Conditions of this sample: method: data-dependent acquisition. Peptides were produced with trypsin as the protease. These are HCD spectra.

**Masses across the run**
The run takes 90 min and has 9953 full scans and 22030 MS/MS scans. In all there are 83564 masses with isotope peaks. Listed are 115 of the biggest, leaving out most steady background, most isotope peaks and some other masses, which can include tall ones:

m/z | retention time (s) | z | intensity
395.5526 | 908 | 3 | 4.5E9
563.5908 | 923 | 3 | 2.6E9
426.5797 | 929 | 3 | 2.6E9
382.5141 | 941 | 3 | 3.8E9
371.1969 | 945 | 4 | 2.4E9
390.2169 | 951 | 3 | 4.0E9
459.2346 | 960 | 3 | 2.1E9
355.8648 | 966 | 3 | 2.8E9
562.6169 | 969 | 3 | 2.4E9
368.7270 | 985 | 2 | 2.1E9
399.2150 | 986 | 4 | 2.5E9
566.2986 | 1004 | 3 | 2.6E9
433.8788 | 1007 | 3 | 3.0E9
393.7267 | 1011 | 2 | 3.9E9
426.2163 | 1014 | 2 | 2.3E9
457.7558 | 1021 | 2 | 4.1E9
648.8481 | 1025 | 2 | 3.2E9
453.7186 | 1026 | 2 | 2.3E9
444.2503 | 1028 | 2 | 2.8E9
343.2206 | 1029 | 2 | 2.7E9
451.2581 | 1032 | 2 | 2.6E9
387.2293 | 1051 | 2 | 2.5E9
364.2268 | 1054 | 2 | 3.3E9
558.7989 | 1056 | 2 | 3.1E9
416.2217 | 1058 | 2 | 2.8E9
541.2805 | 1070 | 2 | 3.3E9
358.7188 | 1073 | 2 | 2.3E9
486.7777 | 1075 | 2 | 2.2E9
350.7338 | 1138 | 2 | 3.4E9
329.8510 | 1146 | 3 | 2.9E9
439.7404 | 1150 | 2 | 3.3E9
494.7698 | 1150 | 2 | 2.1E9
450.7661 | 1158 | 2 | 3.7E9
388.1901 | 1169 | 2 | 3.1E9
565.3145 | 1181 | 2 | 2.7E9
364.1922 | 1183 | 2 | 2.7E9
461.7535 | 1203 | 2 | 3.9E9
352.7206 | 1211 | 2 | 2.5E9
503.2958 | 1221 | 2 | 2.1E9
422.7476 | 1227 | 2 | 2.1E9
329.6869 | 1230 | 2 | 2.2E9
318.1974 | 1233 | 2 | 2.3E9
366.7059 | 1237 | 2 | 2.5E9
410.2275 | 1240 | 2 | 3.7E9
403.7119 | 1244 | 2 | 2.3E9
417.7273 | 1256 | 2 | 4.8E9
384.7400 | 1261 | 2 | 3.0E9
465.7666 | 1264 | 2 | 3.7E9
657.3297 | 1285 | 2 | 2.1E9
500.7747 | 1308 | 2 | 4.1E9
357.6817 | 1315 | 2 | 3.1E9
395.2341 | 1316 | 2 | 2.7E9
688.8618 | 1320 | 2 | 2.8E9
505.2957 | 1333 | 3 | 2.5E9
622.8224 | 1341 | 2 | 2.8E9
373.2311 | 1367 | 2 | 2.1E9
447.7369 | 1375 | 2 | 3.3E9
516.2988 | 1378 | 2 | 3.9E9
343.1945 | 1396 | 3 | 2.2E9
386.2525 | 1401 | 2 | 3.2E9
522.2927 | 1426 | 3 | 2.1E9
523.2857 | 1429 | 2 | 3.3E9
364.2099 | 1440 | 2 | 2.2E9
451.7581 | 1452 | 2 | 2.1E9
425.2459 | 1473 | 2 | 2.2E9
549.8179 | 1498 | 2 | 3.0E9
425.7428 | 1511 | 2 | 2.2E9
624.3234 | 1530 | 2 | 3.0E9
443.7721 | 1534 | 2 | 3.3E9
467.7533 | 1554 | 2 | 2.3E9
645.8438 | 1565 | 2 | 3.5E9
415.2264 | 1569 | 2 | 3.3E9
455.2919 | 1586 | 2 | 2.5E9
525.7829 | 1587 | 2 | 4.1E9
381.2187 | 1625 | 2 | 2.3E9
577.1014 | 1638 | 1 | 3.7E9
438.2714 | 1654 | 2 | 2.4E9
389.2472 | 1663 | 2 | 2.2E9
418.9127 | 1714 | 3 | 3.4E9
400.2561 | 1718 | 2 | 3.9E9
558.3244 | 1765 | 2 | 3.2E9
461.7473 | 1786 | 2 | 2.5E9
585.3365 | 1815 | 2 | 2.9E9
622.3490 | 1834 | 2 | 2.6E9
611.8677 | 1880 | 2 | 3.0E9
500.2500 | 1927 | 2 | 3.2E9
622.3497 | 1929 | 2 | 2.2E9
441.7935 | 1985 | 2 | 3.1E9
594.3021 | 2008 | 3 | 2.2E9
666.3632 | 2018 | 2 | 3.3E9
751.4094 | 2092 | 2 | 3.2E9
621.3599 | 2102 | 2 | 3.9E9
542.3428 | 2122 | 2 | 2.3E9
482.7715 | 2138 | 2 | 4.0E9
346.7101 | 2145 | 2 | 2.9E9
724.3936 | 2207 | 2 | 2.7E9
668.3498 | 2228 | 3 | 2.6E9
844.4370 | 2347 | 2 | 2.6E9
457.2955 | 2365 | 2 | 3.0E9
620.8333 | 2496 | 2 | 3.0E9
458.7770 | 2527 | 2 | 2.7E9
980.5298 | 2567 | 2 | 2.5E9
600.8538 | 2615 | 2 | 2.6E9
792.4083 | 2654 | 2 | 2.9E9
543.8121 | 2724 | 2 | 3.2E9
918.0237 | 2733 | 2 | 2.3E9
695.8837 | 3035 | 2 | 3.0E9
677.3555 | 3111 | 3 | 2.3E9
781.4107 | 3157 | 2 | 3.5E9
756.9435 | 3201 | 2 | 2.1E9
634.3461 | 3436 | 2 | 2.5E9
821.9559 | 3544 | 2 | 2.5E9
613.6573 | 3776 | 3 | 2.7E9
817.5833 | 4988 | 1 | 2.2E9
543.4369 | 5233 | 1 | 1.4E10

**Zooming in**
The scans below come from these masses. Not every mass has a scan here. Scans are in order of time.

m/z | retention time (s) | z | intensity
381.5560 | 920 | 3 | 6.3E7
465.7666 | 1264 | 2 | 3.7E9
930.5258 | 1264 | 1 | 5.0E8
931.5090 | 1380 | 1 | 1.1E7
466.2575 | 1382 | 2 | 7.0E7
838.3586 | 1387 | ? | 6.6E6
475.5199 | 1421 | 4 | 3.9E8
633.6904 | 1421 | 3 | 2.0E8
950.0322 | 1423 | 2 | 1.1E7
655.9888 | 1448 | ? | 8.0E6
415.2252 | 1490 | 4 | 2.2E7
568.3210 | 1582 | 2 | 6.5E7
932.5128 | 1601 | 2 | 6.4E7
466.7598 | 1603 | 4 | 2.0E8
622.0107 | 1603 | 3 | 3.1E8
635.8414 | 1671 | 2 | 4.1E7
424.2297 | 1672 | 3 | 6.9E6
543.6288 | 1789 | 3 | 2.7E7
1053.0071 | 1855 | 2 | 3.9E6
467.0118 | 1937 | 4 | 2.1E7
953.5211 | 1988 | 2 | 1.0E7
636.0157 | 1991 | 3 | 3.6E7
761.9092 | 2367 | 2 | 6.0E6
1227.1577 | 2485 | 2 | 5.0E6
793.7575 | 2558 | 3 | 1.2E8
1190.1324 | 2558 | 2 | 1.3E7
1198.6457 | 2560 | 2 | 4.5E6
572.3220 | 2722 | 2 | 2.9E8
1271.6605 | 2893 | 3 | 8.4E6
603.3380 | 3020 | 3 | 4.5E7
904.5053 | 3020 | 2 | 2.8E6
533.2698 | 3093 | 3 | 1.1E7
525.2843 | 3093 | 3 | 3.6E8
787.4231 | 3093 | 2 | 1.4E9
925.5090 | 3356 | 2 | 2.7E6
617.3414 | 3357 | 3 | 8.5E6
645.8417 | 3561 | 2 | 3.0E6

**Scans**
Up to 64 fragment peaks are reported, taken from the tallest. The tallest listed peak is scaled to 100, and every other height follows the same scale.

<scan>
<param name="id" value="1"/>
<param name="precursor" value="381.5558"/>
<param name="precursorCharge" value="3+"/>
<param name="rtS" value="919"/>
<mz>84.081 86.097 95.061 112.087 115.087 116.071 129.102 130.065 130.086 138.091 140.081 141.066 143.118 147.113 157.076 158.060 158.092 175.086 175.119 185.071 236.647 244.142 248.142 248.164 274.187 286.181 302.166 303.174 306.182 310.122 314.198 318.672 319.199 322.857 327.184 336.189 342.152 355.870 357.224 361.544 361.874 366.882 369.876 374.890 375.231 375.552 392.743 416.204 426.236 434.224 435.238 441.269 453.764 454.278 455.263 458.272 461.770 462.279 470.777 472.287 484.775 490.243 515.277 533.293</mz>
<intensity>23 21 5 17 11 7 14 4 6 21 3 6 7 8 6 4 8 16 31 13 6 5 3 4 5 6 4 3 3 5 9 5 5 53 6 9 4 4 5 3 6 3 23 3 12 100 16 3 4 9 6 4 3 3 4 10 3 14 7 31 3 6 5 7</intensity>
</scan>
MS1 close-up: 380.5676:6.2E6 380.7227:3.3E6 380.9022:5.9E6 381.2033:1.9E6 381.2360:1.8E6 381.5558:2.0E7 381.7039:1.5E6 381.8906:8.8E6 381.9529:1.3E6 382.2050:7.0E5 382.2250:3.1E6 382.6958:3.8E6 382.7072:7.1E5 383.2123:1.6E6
Fragment annotation: 175.119 y_1 +R, 274.187 y_2 +V, 375.231 y_3 +T, 472.287 y_4 +P, 236.647 y_4^2, 392.743 y_7^2 +GVR, 314.198 y_8^3 +R, 416.204 b_3 +W(ox)RG, 515.277 b_4 +V, 336.189 b_5^2 +R, 435.238 b_7^2 +PT, 484.775 b_8^2 +V, 158.092 y_1-17, 357.224 y_3-18, 454.278 y_4-18, 455.263 y_4-17, 306.182 y_5-17^2, 462.279 y_8-17^2, 342.152 b_2-17, 327.184 b_5-18^2, 426.236 b_7-18^2, 175.086 a_1, 375.552 precursor-18^3, 112.087 imm R-17
Leading candidate: W(ox)RGVRPTVR
Confidence in the match: 0.75
Other candidates: none of these (0.25)

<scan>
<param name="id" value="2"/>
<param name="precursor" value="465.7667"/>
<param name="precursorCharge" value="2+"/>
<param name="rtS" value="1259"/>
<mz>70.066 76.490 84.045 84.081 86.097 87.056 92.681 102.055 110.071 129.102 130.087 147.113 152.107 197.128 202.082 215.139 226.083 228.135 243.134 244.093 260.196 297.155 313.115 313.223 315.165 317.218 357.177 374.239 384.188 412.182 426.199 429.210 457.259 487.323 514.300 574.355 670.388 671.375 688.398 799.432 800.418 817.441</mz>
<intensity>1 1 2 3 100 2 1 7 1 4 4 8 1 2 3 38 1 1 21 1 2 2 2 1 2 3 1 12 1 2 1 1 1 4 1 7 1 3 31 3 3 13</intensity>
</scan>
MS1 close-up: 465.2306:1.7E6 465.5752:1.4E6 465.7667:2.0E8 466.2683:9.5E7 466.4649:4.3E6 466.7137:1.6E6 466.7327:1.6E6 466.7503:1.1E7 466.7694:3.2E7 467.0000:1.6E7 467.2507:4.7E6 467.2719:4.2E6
Fragment annotation: 147.113 y_1 +K, 260.196 y_2 +I, 317.218 y_3 +G, 374.239 y_4 +G, 487.323 y_5 +L, 574.355 y_6 +S, 688.398 y_7 +N, 817.441 y_8 +E, 243.134 b_2 +LE, 357.177 b_3 +N, 129.102 y_1-18, 130.087 y_1-17, 670.388 y_7-18, 671.375 y_7-17, 799.432 y_8-18, 800.418 y_8-17, 426.199 b_4-18, 215.139 a_2, 202.082 int NS, 226.083 int EN-18, 228.135 int LGG, 244.093 int EN, 297.155 int NSL-18, 315.165 int NSL, 84.045 imm E-18, 84.081 imm K-17, 86.097 imm L/I, 87.056 imm N, 102.055 imm E
Leading candidate: LENSLGGIK
Confidence in the match: 0.99

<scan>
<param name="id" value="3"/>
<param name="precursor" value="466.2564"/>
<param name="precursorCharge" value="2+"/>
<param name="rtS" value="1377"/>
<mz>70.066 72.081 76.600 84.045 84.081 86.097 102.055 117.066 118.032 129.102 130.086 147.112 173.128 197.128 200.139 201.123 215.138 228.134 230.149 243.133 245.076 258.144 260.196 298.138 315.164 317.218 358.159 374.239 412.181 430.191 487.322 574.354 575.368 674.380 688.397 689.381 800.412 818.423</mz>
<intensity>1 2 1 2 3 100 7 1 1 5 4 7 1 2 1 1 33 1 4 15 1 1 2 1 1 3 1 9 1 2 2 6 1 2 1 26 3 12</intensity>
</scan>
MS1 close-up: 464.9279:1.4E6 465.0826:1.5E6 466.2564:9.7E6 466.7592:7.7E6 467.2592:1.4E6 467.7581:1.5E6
Compared with scan 2, the neutral mass is about 0.98 Da heavier. Recurring here: that scan's b_2, y_1, y_2, y_3, y_4, y_5 and y_6. Shifted by that mass: scan 2's b_3 to 358.159, y_7 to 689.381, y_8 to 818.423.
Fragment annotation: 147.112 y_1 +K, 260.196 y_2 +I, 317.218 y_3 +G, 374.239 y_4 +G, 487.322 y_5 +L, 574.354 y_6 +S, 689.381 y_7 +N(deam), 818.423 y_8 +E, 243.133 b_2 +LE, 358.159 b_3 +N(deam), 129.102 y_1-18, 130.086 y_1-17, 800.412 y_8-18, 215.138 a_2, 173.128 int SL-28, 201.123 int SL, 228.134 int LGG, 245.076 int EN(deam), 258.144 int SLG, 315.164 int SLGG, 84.045 imm E-18, 84.081 imm K-17, 86.097 imm L/I, 102.055 imm E
Leading candidate: LEN(deam)SLGGIK
Confidence in the match: 0.99

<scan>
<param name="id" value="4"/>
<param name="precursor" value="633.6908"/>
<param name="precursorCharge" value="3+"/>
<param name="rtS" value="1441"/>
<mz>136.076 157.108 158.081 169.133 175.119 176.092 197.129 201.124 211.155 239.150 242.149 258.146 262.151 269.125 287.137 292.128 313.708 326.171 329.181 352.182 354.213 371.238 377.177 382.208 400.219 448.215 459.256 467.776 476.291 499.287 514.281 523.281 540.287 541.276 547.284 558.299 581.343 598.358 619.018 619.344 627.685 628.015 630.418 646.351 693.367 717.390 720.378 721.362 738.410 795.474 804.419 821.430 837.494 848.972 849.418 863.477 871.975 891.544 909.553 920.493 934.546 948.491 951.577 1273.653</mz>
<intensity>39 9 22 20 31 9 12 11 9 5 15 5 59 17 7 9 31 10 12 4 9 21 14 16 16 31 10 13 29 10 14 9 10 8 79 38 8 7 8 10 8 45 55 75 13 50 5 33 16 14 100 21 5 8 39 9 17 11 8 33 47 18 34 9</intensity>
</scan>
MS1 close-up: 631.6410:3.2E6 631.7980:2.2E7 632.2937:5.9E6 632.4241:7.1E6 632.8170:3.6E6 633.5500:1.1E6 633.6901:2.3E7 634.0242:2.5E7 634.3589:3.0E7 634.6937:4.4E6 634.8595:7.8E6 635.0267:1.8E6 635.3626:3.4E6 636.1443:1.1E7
Fragment annotation: 175.119 y_1 +R, 371.238 y_3 +PV, 313.708 y_5^2 +VR, 951.577 y_8 +PVE, 476.291 y_8^2, 871.975 y_16^2, 558.299 b_6, 721.362 b_7 +Y, 849.418 b_8 +Q, 948.491 b_9 +V, 1273.653 b_12 +PVE, 157.108 y_1-18, 354.213 y_3-17, 837.494 y_7-17, 934.546 y_8-17, 467.776 y_8-17^2, 581.343 y_10-17^2, 239.150 b_2-17, 540.287 b_6-18, 541.276 b_6-17, 352.182 b_7-18^2, 693.367 a_7, 821.430 a_8, 920.493 a_9, 627.685 precursor-18^3, 628.015 precursor-17^3, 326.171 int PVE, 136.076 imm Y
Leading candidate: RVGGSTYQVPVEVRPVR
Confidence in the match: 0.99

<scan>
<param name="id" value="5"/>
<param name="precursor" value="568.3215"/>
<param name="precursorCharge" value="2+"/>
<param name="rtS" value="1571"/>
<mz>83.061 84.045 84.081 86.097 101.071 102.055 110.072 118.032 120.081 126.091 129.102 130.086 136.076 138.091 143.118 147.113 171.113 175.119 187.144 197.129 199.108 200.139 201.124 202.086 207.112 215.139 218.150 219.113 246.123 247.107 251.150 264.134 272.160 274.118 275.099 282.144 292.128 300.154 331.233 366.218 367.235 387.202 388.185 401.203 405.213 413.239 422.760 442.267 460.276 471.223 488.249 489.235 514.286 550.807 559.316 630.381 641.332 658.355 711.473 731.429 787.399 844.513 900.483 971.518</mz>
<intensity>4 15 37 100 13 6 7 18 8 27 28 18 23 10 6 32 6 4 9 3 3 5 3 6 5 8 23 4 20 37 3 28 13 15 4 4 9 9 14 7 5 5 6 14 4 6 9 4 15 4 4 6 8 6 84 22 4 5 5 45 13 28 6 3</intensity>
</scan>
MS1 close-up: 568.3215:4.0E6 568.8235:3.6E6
Fragment annotation: 147.113 y_1 +K, 218.150 y_2 +A, 331.233 y_3 +L, 460.276 y_4 +E, 630.381 y_5 +K(ac), 731.429 y_6 +T, 366.218 y_6^2, 844.513 y_7 +L, 422.760 y_7^2, 292.128 b_2 +QY, 405.213 b_3 +L, 129.102 y_1-18, 130.086 y_1-17, 200.139 y_2-18, 201.124 y_2-17, 442.267 y_4-18, 274.118 b_2-18, 275.099 b_2-17, 387.202 b_3-18, 388.185 b_3-17, 488.249 b_4-18, 489.235 b_4-17, 658.355 b_5-18, 787.399 b_6-18, 900.483 b_7-18, 971.518 b_8-18, 101.071 a_1, 264.134 a_2, 559.316 precursor-18^2, 187.144 int LT-28, 197.129 int LT-18, 215.139 int LT, 272.160 int TK(ac), 282.144 int K(ac)E-18, 300.154 int K(ac)E, 401.203 int TK(ac)E, 413.239 int K(ac)EL, 514.286 int LTK(ac)E, 84.045 imm E-18, 84.081 imm K-17, 86.097 imm L/I, 102.055 imm E, 126.091 imm K(ac)-17, 136.076 imm Y, 143.118 imm K(ac)
Leading candidate: QYLTK(ac)ELAK
Confidence in the match: 0.90

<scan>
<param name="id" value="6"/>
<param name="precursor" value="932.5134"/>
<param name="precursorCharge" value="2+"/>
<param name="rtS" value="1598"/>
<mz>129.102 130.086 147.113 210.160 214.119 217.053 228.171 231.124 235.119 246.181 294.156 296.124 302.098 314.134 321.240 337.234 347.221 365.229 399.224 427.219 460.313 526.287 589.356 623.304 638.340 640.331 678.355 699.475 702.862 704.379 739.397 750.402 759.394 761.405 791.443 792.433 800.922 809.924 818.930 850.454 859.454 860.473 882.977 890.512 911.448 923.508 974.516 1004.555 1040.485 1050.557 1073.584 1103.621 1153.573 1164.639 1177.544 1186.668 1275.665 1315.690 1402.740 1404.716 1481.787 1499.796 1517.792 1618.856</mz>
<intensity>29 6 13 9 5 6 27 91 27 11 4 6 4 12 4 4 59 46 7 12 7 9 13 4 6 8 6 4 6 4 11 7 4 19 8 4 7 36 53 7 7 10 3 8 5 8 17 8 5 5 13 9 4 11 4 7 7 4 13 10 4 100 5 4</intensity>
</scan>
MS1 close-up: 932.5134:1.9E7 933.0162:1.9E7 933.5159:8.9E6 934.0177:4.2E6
Fragment annotation: 147.113 y_1 +K, 246.181 y_2 +V, 460.313 y_4 +IT, 589.356 y_5 +E, 704.379 y_6 +D, 761.405 y_7 +G, 860.473 y_8 +V, 974.516 y_9 +N, 1073.584 y_10 +V, 1186.668 y_11 +I, 1402.740 y_13 +SE, 1499.796 y_14 +P, 750.402 y_14^2, 818.930 y_15^2 +H, 882.977 y_16^2 +K, 228.171 b_2 +VK, 365.229 b_3 +H, 678.355 b_6 +PSE, 791.443 b_7 +I, 890.512 b_8 +V, 1004.555 b_9 +N, 1103.621 b_10 +V, 1275.665 b_12 +GD, 638.340 b_12^2, 1404.716 b_13 +E, 702.862 b_13^2, 1517.792 b_14 +I, 759.394 b_14^2, 1618.856 b_15 +T, 809.924 b_15^2, 859.454 b_16^2 +V, 129.102 y_1-18, 130.086 y_1-17, 1481.787 y_14-18, 210.160 b_2-18, 347.221 b_3-18, 800.922 b_15-18^2, 850.454 b_16-18^2, 337.234 a_3, 923.508 precursor-18^2, 214.119 int VN, 235.119 int HP, 296.124 int PSE-18, 302.098 int GDE, 314.134 int PSE, 427.219 int PSEI, 526.287 int PSEIV, 640.331 int PSEIVN
Leading candidate: VKHPSEIVNVGDEITVK
Confidence in the match: 0.99

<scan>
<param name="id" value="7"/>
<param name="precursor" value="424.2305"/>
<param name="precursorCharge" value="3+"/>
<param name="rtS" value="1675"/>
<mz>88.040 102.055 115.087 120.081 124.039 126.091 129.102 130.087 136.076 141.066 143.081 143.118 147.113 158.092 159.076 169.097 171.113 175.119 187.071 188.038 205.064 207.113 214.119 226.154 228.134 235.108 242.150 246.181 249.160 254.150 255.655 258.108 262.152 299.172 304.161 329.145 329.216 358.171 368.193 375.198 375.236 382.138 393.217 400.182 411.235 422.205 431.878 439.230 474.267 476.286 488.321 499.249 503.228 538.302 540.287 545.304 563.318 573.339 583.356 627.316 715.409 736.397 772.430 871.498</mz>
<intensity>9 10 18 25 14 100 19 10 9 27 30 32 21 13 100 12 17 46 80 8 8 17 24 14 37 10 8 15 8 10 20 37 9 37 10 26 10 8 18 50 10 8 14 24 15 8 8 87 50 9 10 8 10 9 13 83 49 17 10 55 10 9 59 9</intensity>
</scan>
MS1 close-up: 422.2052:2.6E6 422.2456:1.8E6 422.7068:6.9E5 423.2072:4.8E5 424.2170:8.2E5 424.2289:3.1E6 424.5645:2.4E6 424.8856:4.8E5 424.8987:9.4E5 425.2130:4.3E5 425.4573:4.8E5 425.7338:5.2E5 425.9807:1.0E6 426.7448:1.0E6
Fragment annotation: 175.119 y_1 +R, 304.161 y_2 +E, 375.198 y_3 +A, 474.267 y_4 +V, 545.304 y_5 +A, 715.409 y_6 +K(ac), 772.430 y_7 +G, 871.498 y_8 +V, 187.071 b_2 +DA, 258.108 b_3 +A, 329.145 b_4 +A, 400.182 b_5 +A, 499.249 b_6 +V, 158.092 y_1-17, 358.171 y_3-17, 88.040 a_1, 159.076 a_2, 214.119 int AAA, 228.134 int AVG, 242.150 int AAV, 299.172 int GK(ac)A, 102.055 imm E, 126.091 imm K(ac)-17, 143.118 imm K(ac)
Leading candidate: DAAAAVGK(ac)AVAER
Confidence in the match: 0.90

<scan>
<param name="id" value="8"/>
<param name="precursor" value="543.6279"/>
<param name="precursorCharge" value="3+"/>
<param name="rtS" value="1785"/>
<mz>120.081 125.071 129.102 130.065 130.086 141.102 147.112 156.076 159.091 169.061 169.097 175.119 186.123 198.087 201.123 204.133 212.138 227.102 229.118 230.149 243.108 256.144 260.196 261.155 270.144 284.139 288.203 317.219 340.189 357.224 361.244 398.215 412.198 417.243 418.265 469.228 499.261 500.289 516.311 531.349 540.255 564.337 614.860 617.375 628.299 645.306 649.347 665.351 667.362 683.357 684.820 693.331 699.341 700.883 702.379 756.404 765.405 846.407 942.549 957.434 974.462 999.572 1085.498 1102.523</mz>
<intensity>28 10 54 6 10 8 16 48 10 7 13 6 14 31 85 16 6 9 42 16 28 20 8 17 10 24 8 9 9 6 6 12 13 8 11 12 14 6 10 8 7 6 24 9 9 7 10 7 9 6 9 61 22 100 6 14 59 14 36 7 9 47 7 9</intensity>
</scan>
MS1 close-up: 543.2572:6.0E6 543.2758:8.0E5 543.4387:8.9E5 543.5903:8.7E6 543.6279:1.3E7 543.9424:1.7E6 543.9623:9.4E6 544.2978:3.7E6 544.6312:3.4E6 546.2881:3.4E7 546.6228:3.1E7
Fragment annotation: 147.112 y_1 +K, 260.196 y_2 +L, 361.244 y_3 +T, 999.572 y_8, 500.289 y_8^2, 564.337 y_9^2 +K, 614.860 y_10^2 +T, 700.883 y_12^2 +GD, 765.405 y_13^2 +E, 229.118 b_2 +VE, 129.102 y_1-18, 130.086 y_1-17, 756.404 y_13-18^2, 201.123 a_2
Leading candidate: VEGDTKPE(cam)LELTLK
Confidence in the match: 0.25
Other candidates: VEGDTKPELE(cam)LTLK (0.15); none of these (0.60)

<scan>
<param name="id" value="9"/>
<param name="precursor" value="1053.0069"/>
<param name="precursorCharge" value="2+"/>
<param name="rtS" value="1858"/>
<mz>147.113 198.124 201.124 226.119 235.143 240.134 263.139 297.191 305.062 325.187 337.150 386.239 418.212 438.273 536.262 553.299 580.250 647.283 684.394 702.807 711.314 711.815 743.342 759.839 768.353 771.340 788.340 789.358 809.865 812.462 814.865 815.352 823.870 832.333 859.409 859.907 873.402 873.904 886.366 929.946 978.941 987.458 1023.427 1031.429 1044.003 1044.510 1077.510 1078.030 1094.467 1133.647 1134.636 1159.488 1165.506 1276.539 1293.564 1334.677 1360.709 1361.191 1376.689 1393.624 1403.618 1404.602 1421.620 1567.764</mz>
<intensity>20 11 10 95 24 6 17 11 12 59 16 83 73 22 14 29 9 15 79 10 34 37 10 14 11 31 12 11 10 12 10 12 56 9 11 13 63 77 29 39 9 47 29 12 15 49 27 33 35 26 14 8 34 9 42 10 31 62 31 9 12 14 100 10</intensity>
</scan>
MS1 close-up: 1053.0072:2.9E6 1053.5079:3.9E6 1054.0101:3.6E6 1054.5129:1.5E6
Fragment annotation: 684.394 y_6, 1334.677 y_12, 263.139 b_2 +VY, 771.340 b_7, 886.366 b_8 +N(deam), 1023.427 b_9 +H, 1094.467 b_10 +A, 1165.506 b_11 +A, 1293.564 b_12 +Q, 647.283 b_12^2, 1421.620 b_13 +Q, 711.314 b_13^2, 759.839 b_14^2 +P, 823.870 b_15^2 +Q, 873.402 b_16^2 +V, 929.946 b_17^2 +L, 987.458 b_18^2 +D, 1276.539 b_12-17, 1403.618 b_13-18, 1404.602 b_13-17, 702.807 b_13-17^2, 814.865 b_15-18^2, 815.352 b_15-17^2, 978.941 b_18-17^2, 235.143 a_2, 743.342 a_7, 1393.624 a_13, 1044.003 precursor-18^2, 198.124 int QP-28, 226.119 int QP, 325.187 int PQV, 438.273 int PQVL, 553.299 int PQVLD, 711.815 b_13^2+i, 873.904 b_16^2+i
Leading candidate: VYAGNEHN(deam)HAAQQPQVLDI
Confidence in the match: 0.95

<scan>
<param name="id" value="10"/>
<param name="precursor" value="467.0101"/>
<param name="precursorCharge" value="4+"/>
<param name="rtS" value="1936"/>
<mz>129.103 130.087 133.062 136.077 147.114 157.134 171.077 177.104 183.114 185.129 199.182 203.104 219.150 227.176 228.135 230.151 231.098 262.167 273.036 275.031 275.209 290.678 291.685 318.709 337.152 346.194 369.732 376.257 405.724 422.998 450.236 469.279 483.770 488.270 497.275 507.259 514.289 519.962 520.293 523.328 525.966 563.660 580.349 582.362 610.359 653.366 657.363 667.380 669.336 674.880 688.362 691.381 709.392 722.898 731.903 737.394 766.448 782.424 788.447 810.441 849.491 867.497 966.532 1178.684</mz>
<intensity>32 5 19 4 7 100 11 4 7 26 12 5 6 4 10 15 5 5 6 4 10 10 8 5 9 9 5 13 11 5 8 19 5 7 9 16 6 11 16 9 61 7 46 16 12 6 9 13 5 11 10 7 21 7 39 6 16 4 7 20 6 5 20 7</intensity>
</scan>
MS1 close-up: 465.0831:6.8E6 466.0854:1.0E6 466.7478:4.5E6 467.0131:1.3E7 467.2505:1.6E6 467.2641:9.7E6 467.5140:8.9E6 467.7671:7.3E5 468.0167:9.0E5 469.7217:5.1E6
Fragment annotation: 147.114 y_1 +K, 275.209 y_2 +K, 376.257 y_3 +T, 523.328 y_4 +F, 262.167 y_4^2, 580.349 y_5 +G, 290.678 y_5^2, 709.392 y_6 +E, 810.441 y_7 +T, 405.724 y_7^2, 966.532 y_9 +GV, 483.770 y_9^2, 1178.684 y_11 +VI, 469.279 b_4, 129.103 y_1-18, 130.087 y_1-17, 691.381 y_6-18, 346.194 y_6-18^2, 669.336 b_6-18
Leading candidate: (cam)-ALLNSMVIGVTEGFTKK
Confidence in the match: 0.50
Other candidates: ALLNSM(cam)VIGVTEGFTKK (0.05); none of these (0.45)

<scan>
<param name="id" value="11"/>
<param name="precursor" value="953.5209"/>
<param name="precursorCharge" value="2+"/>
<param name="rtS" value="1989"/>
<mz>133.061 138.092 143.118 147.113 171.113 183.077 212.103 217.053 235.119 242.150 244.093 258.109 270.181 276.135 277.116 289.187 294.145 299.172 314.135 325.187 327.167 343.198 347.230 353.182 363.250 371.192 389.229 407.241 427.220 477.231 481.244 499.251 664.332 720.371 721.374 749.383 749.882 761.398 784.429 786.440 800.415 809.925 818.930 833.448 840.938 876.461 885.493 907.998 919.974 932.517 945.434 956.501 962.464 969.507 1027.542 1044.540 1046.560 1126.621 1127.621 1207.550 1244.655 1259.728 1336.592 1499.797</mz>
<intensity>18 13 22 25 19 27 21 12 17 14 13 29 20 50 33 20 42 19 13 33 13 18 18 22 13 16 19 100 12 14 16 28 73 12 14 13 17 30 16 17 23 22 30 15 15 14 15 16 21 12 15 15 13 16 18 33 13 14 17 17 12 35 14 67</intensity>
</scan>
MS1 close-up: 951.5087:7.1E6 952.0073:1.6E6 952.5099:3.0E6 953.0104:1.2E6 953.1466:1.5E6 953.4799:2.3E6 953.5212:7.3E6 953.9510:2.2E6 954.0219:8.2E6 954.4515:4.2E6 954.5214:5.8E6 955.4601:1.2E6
Against scan 6, the neutral mass is about 42.01 Da heavier. The peaks in common include scan 6's y_1, y_7, y_14 and y_15^2. Moved by the same mass: that scan's b_2 to 270.181, b_3 to 407.241, b_6 to 720.371, b_7 to 833.448, b_8 to 932.517.
Fragment annotation: 147.113 y_1 +K, 347.230 y_3 +TV, 761.398 y_7, 1499.797 y_14, 818.930 y_15^2 +H, 270.181 b_2 +VK(ac), 407.241 b_3 +H, 720.371 b_6 +PSE, 833.448 b_7 +I, 932.517 b_8 +V, 1046.560 b_9 +N, 956.501 y_9-18, 809.925 y_15-18^2, 389.229 b_3-18, 1127.621 b_10-18, 314.135 int PSE, 427.220 int PSEI, 143.118 imm K(ac)
Leading candidate: VK(ac)HPSEIVNVGDEITVK
Confidence in the match: 0.85
Other candidates: none of these (0.15)

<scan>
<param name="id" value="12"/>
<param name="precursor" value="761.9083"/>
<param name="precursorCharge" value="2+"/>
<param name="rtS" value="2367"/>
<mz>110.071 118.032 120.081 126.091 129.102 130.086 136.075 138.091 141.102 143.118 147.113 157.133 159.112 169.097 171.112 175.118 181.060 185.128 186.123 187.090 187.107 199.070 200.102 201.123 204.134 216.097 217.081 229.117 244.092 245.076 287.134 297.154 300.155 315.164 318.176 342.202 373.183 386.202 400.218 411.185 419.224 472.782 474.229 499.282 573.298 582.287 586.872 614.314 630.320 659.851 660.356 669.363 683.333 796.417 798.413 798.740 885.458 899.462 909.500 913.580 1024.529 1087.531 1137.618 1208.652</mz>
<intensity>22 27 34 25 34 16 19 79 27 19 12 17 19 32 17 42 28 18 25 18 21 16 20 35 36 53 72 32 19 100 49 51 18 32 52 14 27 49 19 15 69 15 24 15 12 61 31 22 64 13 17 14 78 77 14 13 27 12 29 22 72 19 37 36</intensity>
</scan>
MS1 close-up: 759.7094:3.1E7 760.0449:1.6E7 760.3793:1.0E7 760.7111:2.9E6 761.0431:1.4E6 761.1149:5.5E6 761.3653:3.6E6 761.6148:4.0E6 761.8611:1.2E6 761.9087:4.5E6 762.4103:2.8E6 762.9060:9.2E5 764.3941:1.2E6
Fragment annotation: none made
Leading candidate: none found

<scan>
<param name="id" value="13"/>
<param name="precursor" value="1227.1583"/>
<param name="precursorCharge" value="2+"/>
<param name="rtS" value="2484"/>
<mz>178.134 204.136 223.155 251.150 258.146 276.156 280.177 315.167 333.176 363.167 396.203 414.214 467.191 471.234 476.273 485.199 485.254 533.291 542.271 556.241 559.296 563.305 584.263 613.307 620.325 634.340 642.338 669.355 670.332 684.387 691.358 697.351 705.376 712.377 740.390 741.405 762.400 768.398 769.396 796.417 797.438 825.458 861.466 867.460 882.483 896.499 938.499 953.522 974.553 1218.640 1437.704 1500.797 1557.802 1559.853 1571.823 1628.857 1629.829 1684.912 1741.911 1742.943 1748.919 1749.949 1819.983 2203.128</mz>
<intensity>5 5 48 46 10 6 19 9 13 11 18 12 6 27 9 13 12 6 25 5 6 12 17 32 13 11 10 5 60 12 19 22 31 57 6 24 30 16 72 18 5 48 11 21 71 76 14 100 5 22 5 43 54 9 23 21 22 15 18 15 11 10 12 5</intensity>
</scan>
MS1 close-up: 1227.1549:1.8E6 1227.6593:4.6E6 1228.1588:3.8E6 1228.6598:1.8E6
Fragment annotation: none made
Leading candidate: not identified

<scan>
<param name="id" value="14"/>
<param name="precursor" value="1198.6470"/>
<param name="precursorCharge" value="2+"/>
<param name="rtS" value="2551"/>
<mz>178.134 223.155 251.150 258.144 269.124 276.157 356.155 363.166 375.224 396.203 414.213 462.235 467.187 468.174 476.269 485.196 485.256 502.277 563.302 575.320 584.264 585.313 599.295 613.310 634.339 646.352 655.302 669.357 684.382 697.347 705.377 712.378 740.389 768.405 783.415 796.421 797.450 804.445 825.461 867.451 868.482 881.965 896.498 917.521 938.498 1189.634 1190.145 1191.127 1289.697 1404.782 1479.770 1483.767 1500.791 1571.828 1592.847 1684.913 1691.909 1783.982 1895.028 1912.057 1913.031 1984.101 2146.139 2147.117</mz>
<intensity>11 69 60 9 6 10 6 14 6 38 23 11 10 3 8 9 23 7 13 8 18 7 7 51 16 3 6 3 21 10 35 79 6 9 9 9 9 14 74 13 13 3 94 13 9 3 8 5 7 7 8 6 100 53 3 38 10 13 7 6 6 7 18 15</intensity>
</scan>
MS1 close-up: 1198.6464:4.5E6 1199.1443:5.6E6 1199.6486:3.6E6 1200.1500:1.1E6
Fragment annotation: 276.157 y_2 +EK, 375.224 y_3 +V, 476.269 y_4 +T, 563.302 y_5 +S, 634.339 y_6 +A, 705.377 y_7 +A, 804.445 y_8 +V, 917.521 y_9 +L, 1289.697 y_13, 1500.791 y_15 +PN, 1571.828 y_16 +A, 1684.913 y_17 +I, 1783.982 y_18 +V, 1912.057 y_19 +Q, 2146.139 y_21 +YA, 251.150 b_2 +HI, 414.213 b_3 +Y, 485.256 b_4 +A, 613.310 b_5 +Q, 712.378 b_6 +V, 825.461 b_7 +I, 896.498 b_8 +A, 1479.770 b_14, 740.389 b_14^2, 1592.847 b_15 +L, 1691.909 b_16 +V, 258.144 y_2-18, 1483.767 y_15-17, 1895.028 y_19-17, 396.203 b_3-18, 223.155 a_2, 585.313 a_5, 684.382 a_6, 1189.634 precursor-18^2, 1190.145 precursor-17^2, 269.124 int PNG, 356.155 int PNGS, 363.166 int YAQ, 462.235 int YAQV, 485.196 int PNGSE, 584.264 int PNGSEV
Leading candidate: HIYAQVIAPNGSEVLVAASTVEK
Confidence in the match: 0.99

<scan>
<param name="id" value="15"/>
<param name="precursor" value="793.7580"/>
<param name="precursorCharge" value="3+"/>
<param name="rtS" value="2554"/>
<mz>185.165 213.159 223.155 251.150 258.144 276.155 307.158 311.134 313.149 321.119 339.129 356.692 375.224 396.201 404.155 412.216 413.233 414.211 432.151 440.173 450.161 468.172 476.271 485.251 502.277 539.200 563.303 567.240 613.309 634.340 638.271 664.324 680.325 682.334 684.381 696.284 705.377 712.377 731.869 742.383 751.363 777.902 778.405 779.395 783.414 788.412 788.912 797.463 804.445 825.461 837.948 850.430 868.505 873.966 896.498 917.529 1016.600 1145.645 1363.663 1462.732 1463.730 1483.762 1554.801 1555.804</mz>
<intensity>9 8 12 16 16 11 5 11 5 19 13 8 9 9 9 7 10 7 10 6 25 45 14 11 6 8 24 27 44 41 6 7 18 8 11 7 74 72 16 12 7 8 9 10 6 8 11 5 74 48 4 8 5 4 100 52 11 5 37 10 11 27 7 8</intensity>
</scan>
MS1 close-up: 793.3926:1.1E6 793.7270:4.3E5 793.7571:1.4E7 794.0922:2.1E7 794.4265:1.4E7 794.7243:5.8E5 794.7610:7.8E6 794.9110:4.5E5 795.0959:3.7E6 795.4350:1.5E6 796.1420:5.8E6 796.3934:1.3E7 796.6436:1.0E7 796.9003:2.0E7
Compared with scan 14, this peptide measures about 17.03 Da lighter. Recurring here: that scan's y_2, y_3, y_4, y_5, y_6, y_7, y_8 and y_9. Moved by the same mass, divided by the ion's charge: scan 14's b_14 to 1462.732, b_14^2 to 731.869, y_15 to 1483.762, y_16 to 1554.801.
Fragment annotation: 276.155 y_2 +EK, 375.224 y_3 +V, 476.271 y_4 +T, 563.303 y_5 +S, 634.340 y_6 +A, 705.377 y_7 +A, 804.445 y_8 +V, 917.529 y_9 +L, 1016.600 y_10 +V, 1145.645 y_11 +E, 1483.762 y_15, 742.383 y_15^2, 1554.801 y_16 +A, 777.902 y_16^2, 251.150 b_2 +HI, 414.211 b_3 +Y, 485.251 b_4 +A, 613.309 b_5 +Q, 307.158 b_5^2, 712.377 b_6 +V, 356.692 b_6^2, 825.461 b_7 +I, 413.233 b_7^2, 896.498 b_8 +A, 1363.663 b_13, 682.334 b_13^2, 1462.732 b_14 +V, 731.869 b_14^2, 788.412 b_15^2 +L, 837.948 b_16^2 +V, 258.144 y_2-18, 396.201 b_3-18, 223.155 a_2, 684.381 a_6, 797.463 a_7, 868.505 a_8, 185.165 int VI-28, 213.159 int VI, 339.129 int PN(-nh3)GS, 468.172 int PN(-nh3)GSE, 567.240 int PN(-nh3)GSEV, 778.405 y_16^2+i, 788.912 b_15^2+i, 1463.730 b_14+i, 1555.804 y_16+i
Leading candidate: HIYAQVIAPN(-nh3)GSEVLVAASTVEK
Confidence in the match: 0.70
Other candidates: none of these (0.30)

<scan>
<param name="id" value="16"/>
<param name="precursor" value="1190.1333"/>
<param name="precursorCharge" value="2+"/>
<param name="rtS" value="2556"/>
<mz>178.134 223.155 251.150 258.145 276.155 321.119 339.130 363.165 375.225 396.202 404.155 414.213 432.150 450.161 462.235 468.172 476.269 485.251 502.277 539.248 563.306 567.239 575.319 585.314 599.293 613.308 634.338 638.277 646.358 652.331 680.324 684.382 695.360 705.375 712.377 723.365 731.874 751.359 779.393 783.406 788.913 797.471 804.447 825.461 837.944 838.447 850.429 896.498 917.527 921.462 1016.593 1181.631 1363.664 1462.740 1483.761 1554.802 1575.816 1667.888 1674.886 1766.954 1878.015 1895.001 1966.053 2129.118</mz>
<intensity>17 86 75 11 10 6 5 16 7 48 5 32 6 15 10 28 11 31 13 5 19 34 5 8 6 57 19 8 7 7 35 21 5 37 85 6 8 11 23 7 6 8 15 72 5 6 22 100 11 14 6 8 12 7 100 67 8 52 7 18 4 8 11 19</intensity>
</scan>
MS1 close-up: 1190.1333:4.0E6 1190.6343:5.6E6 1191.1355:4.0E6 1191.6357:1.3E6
Relative to scan 14, the neutral mass is about 17.03 Da lighter. The peaks in common include that scan's y_2, y_3, y_4, y_5, y_6, y_7, y_8 and y_9. Shifted by that mass, divided by the ion's charge: scan 14's b_14 to 1462.740, b_14^2 to 731.874, b_15 to 1575.816, b_16 to 1674.886, y_15 to 1483.761.
Fragment annotation: 276.155 y_2 +EK, 375.225 y_3 +V, 476.269 y_4 +T, 563.306 y_5 +S, 634.338 y_6 +A, 705.375 y_7 +A, 804.447 y_8 +V, 917.527 y_9 +L, 1016.593 y_10 +V, 1483.761 y_15, 1554.802 y_16 +A, 1667.888 y_17 +I, 1766.954 y_18 +V, 1895.001 y_19 +Q, 1966.053 y_20 +A, 2129.118 y_21 +Y, 251.150 b_2 +HI, 414.213 b_3 +Y, 485.251 b_4 +A, 613.308 b_5 +Q, 712.377 b_6 +V, 825.461 b_7 +I, 896.498 b_8 +A, 1363.664 b_13, 1462.740 b_14 +V, 731.874 b_14^2, 1575.816 b_15 +L, 1674.886 b_16 +V, 837.944 b_16^2, 258.145 y_2-18, 396.202 b_3-18, 723.365 b_14-17^2, 223.155 a_2, 585.314 a_5, 684.382 a_6, 797.471 a_7, 1181.631 precursor-17^2, 339.130 int PN(-nh3)GS, 363.165 int YAQ, 462.235 int YAQV, 468.172 int PN(-nh3)GSE, 567.239 int PN(-nh3)GSEV, 838.447 b_16^2+i
Leading candidate: HIYAQVIAPN(-nh3)GSEVLVAASTVEK
Confidence in the match: 0.70
Other candidates: none of these (0.30)

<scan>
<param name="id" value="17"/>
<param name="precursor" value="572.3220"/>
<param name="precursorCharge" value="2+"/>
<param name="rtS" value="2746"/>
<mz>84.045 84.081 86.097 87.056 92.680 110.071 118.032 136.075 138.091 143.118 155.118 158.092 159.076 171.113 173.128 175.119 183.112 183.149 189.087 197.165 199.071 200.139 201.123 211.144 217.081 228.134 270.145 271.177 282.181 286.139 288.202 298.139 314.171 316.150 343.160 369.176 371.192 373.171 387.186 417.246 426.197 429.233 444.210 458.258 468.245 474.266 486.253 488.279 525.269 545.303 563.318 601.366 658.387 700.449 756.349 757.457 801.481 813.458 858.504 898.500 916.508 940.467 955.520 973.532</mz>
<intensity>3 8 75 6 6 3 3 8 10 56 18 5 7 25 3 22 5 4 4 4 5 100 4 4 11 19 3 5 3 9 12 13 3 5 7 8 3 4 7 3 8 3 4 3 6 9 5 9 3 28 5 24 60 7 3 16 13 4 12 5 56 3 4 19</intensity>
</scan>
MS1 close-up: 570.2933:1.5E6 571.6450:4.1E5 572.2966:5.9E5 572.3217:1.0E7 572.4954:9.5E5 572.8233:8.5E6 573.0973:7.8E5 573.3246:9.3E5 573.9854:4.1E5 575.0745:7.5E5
Fragment annotation: 175.119 y_1 +R, 288.202 y_2 +L, 474.266 y_3 +E(cam), 545.303 y_4 +A, 658.387 y_5 +L, 757.457 y_6 +V, 858.504 y_7 +T, 973.532 y_8 +D, 171.113 b_2 +GI, 286.139 b_3 +D, 387.186 b_4 +T, 486.253 b_5 +V, 158.092 y_1-17, 271.177 y_2-17, 955.520 y_8-18, 369.176 b_4-18, 468.245 b_5-18, 143.118 a_2, 458.258 a_5, 563.318 precursor-18^2, 173.128 int TV-28, 183.112 int TV-18, 189.087 int DT-28, 199.071 int DT-18, 201.123 int TV, 217.081 int DT, 298.139 int DTV-18, 316.150 int DTV, 371.192 int LAE(cam), 429.233 int IDTV, 86.097 imm L/I
Leading candidate: GIDTVLAE(cam)LR
Confidence in the match: 0.75
Other candidates: none of these (0.25)

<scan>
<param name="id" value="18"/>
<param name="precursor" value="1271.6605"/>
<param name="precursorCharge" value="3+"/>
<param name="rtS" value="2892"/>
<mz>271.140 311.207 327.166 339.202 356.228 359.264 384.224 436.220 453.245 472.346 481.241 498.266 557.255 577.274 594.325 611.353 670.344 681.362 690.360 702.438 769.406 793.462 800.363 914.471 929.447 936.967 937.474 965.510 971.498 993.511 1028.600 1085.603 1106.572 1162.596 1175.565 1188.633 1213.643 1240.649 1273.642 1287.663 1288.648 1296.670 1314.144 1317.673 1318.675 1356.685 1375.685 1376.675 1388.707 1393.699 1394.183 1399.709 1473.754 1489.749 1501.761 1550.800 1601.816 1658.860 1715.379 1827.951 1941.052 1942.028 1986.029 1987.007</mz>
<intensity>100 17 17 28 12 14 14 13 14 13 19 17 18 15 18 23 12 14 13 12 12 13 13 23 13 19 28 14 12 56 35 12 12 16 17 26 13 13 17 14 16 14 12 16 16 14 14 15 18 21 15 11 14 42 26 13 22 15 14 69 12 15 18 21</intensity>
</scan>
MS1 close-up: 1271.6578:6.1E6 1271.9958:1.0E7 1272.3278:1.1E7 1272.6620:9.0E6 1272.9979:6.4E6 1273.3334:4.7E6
Fragment annotation: 359.264 y_3 +VLK, 472.346 y_4 +I, 702.438 y_6 +TE, 1028.600 y_9 +PTQ, 1188.633 y_10 +C(cam), 1317.673 y_11 +E, 1388.707 y_12 +A, 1489.749 y_13 +T, 1827.951 y_17, 914.471 y_17^2, 1941.052 y_18 +L, 1287.663 y_23^2, 1399.709 y_25^2 +SH, 1501.761 y_27^2 +GF, 1601.816 y_29^2 +SL, 1715.379 y_31^2 +NL, 271.140 b_3 +GNV, 384.224 b_4 +I, 498.266 b_5 +N, 611.353 b_6 +L, 1550.800 b_15, 936.967 b_17^2 +H(cam)Q, 1986.029 b_18 +L, 993.511 b_18^2, 1162.596 b_22^2, 481.241 b_5-17, 594.325 b_6-17, 681.362 b_7-17, 793.462 b_8-18, 1318.675 b_13-18, 356.228 a_4, 327.166 int PTQ, 339.202 int QLP, 557.255 int PTQTE, 670.344 int PTQTEI, 937.474 b_17^2+i
Leading candidate: GNVINLSLGFSHPVDH(cam)QLPAGITAEC(cam)PTQTEIVLK
Confidence in the match: 0.60
Other candidates: GNVINLSLGFSH(cam)PVDHQLPAGITAEC(cam)PTQTEIVLK (0.10); GNVINLSLGFSHPVD(cam)HQLPAGITAEC(cam)PTQTEIVLK (0.05); none of these (0.25)

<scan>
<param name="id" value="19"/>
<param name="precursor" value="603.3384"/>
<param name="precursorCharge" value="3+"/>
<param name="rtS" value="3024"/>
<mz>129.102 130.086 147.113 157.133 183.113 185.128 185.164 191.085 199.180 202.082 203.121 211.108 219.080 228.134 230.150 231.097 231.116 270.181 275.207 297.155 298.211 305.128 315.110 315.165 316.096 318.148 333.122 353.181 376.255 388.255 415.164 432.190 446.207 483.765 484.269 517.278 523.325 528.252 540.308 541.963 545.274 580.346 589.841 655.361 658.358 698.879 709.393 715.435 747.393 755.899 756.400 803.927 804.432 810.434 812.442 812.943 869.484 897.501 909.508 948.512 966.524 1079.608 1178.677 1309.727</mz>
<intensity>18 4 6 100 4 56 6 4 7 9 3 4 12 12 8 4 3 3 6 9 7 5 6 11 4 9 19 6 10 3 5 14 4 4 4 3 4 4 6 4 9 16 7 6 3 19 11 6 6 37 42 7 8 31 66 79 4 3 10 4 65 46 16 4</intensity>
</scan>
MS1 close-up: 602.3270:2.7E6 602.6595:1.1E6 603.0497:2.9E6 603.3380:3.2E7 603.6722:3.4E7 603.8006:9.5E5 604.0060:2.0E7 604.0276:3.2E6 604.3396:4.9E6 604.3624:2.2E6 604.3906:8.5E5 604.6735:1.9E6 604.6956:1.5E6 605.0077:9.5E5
Fragment annotation: 147.113 y_1 +K, 275.207 y_2 +K, 376.255 y_3 +T, 523.325 y_4 +F, 580.346 y_5 +G, 709.393 y_6 +E, 810.434 y_7 +T, 909.508 y_8 +V, 966.524 y_9 +G, 483.765 y_9^2, 1079.608 y_10 +I, 540.308 y_10^2, 1178.677 y_11 +V, 589.841 y_11^2, 1309.727 y_12 +M, 655.361 y_12^2, 698.879 y_13^2 +S, 755.899 y_14^2 +N, 812.442 y_15^2 +L, 541.963 y_15^3, 185.128 b_2 +AL, 298.211 b_3 +L, 129.102 y_1-18, 130.086 y_1-17, 948.512 y_9-18, 747.393 y_14-17^2, 803.927 y_15-17^2, 157.133 a_2, 191.085 int SM-28, 202.082 int NS, 203.121 int MV-28, 219.080 int SM, 228.134 int LN, 230.150 int TK, 231.097 int TE, 231.116 int MV, 270.181 int VIG, 297.155 int LNS-18, 315.110 int NSM-18, 315.165 int LNS, 318.148 int SMV, 333.122 int NSM, 432.190 int NSMV, 446.207 int LNSM, 484.269 y_9^2+i, 756.400 y_14^2+i, 804.432 y_15-17^2+i, 812.943 y_15^2+i
Leading candidate: ALLNSMVIGVTEGFTKK
Confidence in the match: 0.99

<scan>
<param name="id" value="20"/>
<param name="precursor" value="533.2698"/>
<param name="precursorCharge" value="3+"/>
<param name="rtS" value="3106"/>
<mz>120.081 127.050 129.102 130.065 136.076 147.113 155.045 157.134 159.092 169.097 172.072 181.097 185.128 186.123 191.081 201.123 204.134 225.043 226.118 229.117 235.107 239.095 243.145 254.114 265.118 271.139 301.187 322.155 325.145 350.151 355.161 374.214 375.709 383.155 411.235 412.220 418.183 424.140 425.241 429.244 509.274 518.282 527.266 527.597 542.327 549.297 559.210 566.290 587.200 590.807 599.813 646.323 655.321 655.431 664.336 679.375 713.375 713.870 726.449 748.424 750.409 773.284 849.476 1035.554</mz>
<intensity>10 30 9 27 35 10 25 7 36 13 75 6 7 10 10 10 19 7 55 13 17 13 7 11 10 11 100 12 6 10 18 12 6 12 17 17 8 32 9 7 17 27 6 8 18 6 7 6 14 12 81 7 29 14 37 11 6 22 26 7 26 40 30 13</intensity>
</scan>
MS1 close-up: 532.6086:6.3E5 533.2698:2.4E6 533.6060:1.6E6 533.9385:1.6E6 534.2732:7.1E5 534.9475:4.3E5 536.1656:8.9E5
Fragment annotation: none made
Leading candidate: unknown

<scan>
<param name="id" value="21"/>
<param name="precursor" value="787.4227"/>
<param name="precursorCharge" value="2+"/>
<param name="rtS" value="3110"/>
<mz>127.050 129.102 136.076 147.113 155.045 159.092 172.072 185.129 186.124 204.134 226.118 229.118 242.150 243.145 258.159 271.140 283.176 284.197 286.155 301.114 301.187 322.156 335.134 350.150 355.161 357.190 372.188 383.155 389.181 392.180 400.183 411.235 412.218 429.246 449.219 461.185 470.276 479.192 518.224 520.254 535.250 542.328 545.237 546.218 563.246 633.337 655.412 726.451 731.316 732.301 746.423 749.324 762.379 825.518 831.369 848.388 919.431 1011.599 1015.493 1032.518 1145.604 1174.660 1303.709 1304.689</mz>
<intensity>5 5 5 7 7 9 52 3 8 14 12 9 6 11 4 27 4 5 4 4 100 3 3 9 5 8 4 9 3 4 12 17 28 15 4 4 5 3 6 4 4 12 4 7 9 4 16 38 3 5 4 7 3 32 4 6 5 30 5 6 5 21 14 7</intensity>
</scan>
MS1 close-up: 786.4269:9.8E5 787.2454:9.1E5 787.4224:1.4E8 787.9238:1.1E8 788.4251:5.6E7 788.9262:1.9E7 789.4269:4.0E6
Fragment annotation: 147.113 y_1 +K, 204.134 y_2 +G, 301.187 y_3 +P, 429.246 y_4 +Q, 542.328 y_5 +I, 655.412 y_6 +L, 726.451 y_7 +A, 825.518 y_8 +V, 1011.599 y_9 +W, 1174.660 y_10 +Y, 1303.709 y_11 +E, 172.072 b_2 +GN, 271.140 b_3 +V, 400.183 b_4 +E, 563.246 b_5 +Y, 749.324 b_6 +W, 848.388 b_7 +V, 919.431 b_8 +A, 1032.518 b_9 +L, 1145.604 b_10 +I, 129.102 y_1-18, 186.124 y_2-18, 283.176 y_3-18, 411.235 y_4-18, 412.218 y_4-17, 155.045 b_2-17, 383.155 b_4-17, 545.237 b_5-18, 546.218 b_5-17, 731.316 b_6-18, 732.301 b_6-17, 831.369 b_7-17, 1015.493 b_9-17, 243.145 a_3, 372.188 a_4, 535.250 a_5, 185.129 int AL, 226.118 int QP, 229.118 int VE, 242.150 int IQ, 258.159 int WV-28, 284.197 int VAL, 286.155 int WV, 322.156 int YW-28, 350.150 int YW, 357.190 int WVA, 392.180 int VEY, 449.219 int YWV, 461.185 int EYW-18, 470.276 int WVAL, 479.192 int EYW, 520.254 int YWVA, 136.076 imm Y, 159.092 imm W
Leading candidate: GNVEYWVALIQPGK
Confidence in the match: 0.99

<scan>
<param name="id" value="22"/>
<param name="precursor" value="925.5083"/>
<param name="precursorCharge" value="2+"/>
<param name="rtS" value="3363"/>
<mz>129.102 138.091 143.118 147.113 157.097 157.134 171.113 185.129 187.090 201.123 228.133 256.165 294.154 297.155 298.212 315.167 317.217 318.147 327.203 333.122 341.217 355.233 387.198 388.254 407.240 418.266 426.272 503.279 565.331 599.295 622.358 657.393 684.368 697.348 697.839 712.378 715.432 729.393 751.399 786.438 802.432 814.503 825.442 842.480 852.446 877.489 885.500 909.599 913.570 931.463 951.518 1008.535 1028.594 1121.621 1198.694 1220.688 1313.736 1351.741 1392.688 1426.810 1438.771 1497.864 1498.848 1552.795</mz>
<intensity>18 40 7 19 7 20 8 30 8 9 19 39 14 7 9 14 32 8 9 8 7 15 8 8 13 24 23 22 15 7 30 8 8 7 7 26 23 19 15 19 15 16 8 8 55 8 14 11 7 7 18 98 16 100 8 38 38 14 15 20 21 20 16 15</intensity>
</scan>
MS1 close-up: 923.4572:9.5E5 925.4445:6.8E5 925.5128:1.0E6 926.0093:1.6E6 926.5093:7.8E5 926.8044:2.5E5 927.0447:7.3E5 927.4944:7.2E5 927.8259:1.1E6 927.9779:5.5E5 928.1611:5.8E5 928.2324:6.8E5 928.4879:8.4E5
Compared with scan 19, the neutral mass is about 42.01 Da heavier. Recurring here: scan 19's b_2, b_3 and y_1. Shifted by that mass: scan 19's y_2 to 317.217, y_3 to 418.266, y_4 to 565.331, y_5 to 622.358, y_6 to 751.399.
Fragment annotation: 147.113 y_1 +K, 317.217 y_2 +K(ac), 418.266 y_3 +T, 565.331 y_4 +F, 622.358 y_5 +G, 751.399 y_6 +E, 852.446 y_7 +T, 951.518 y_8 +V, 1008.535 y_9 +G, 1121.621 y_10 +I, 1220.688 y_11 +V, 1351.741 y_12 +M, 1438.771 y_13 +S, 1552.795 y_14 +N, 185.129 b_2 +AL, 298.212 b_3 +L, 729.393 b_7, 842.480 b_8 +I, 129.102 y_1-18, 712.378 b_7-17, 157.134 a_2, 157.097 int GV, 171.113 int IG, 201.123 int VT, 228.133 int LN, 297.155 int LNS-18, 315.167 int LNS, 318.147 int SMV, 333.122 int NSM, 341.217 int LLN, 143.118 imm K(ac)
Leading candidate: ALLNSMVIGVTEGFTK(ac)K
Confidence in the match: 0.90

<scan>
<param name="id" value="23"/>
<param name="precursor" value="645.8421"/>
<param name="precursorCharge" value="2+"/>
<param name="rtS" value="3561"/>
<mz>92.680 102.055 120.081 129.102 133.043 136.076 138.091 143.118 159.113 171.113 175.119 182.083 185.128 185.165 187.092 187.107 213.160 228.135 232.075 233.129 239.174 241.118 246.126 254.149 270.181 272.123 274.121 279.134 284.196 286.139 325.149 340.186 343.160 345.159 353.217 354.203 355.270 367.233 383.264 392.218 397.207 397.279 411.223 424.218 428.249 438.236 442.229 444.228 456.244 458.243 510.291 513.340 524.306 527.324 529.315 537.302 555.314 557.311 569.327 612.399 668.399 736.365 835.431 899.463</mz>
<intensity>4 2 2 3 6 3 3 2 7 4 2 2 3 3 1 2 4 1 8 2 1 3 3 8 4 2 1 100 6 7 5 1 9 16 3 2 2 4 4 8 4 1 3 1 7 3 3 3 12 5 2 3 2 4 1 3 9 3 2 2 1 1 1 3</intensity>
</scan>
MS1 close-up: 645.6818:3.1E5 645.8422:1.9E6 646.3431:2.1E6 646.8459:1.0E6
Fragment annotation: 182.083 y_1 +Y, 279.134 y_2 +P, 392.218 y_3 +L, 736.365 y_6 +IAC(cam), 835.431 y_7 +V, 286.139 b_3 +GDL, 343.160 b_4 +G, 456.244 b_5 +L, 555.314 b_6 +V, 668.399 b_7 +I, 899.463 b_9 +AC(cam), 325.149 b_4-18, 438.236 b_5-18, 537.302 b_6-18, 428.249 a_5, 143.118 int LG-28, 171.113 int LG, 185.128 int IA, 185.165 int LV-28, 213.160 int LV, 232.075 int AC(cam), 246.126 int C(cam)L-28, 270.181 int GLV, 274.121 int C(cam)L, 284.196 int LGL, 345.159 int IAC(cam), 383.264 int LGLV, 397.279 int LVIA, 444.228 int VIAC(cam), 458.243 int IAC(cam)L, 133.043 imm C(cam), 136.076 imm Y
Leading candidate: GDLGLVIAC(cam)LPY
Confidence in the match: 0.99

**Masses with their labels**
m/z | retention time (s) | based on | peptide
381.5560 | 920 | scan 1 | W(ox)RGVRPTVR (uncertain)
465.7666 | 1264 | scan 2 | LENSLGGIK
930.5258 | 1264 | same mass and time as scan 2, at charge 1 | LENSLGGIK
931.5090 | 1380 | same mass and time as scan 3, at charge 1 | LEN(deam)SLGGIK
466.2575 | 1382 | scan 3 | LEN(deam)SLGGIK
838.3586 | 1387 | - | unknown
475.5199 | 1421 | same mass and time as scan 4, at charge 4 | RVGGSTYQVPVEVRPVR
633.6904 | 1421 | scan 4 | RVGGSTYQVPVEVRPVR
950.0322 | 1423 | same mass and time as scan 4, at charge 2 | RVGGSTYQVPVEVRPVR
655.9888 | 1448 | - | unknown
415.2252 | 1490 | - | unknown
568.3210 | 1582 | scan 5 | QYLTK(ac)ELAK
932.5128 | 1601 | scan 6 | VKHPSEIVNVGDEITVK
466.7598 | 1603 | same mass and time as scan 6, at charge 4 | VKHPSEIVNVGDEITVK
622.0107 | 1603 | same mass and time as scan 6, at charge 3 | VKHPSEIVNVGDEITVK
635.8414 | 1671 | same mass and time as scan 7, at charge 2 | DAAAAVGK(ac)AVAER
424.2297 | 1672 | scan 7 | DAAAAVGK(ac)AVAER
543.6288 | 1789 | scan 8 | VEGDTKPE(cam)LELTLK (only a guess)
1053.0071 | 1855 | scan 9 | VYAGNEHN(deam)HAAQQPQVLDI
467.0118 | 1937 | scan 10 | (cam)-ALLNSMVIGVTEGFTKK (uncertain)
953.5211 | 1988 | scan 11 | VK(ac)HPSEIVNVGDEITVK
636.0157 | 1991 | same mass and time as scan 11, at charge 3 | VK(ac)HPSEIVNVGDEITVK
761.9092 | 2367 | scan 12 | unknown
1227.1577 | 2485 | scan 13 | unknown
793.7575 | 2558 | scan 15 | HIYAQVIAPN(-nh3)GSEVLVAASTVEK (uncertain)
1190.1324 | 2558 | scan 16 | HIYAQVIAPN(-nh3)GSEVLVAASTVEK (uncertain)
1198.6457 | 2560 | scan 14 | HIYAQVIAPNGSEVLVAASTVEK
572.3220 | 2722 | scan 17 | GIDTVLAE(cam)LR (uncertain)
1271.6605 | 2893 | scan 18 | GNVINLSLGFSHPVDH(cam)QLPAGITAEC(cam)PTQTEIVLK (uncertain)
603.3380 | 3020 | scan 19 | ALLNSMVIGVTEGFTKK
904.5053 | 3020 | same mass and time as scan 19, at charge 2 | ALLNSMVIGVTEGFTKK
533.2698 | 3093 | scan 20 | unknown
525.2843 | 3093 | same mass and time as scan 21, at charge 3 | GNVEYWVALIQPGK
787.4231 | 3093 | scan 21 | GNVEYWVALIQPGK
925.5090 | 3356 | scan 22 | ALLNSMVIGVTEGFTK(ac)K
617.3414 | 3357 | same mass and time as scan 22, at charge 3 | ALLNSMVIGVTEGFTK(ac)K
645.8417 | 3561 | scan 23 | GDLGLVIAC(cam)LPY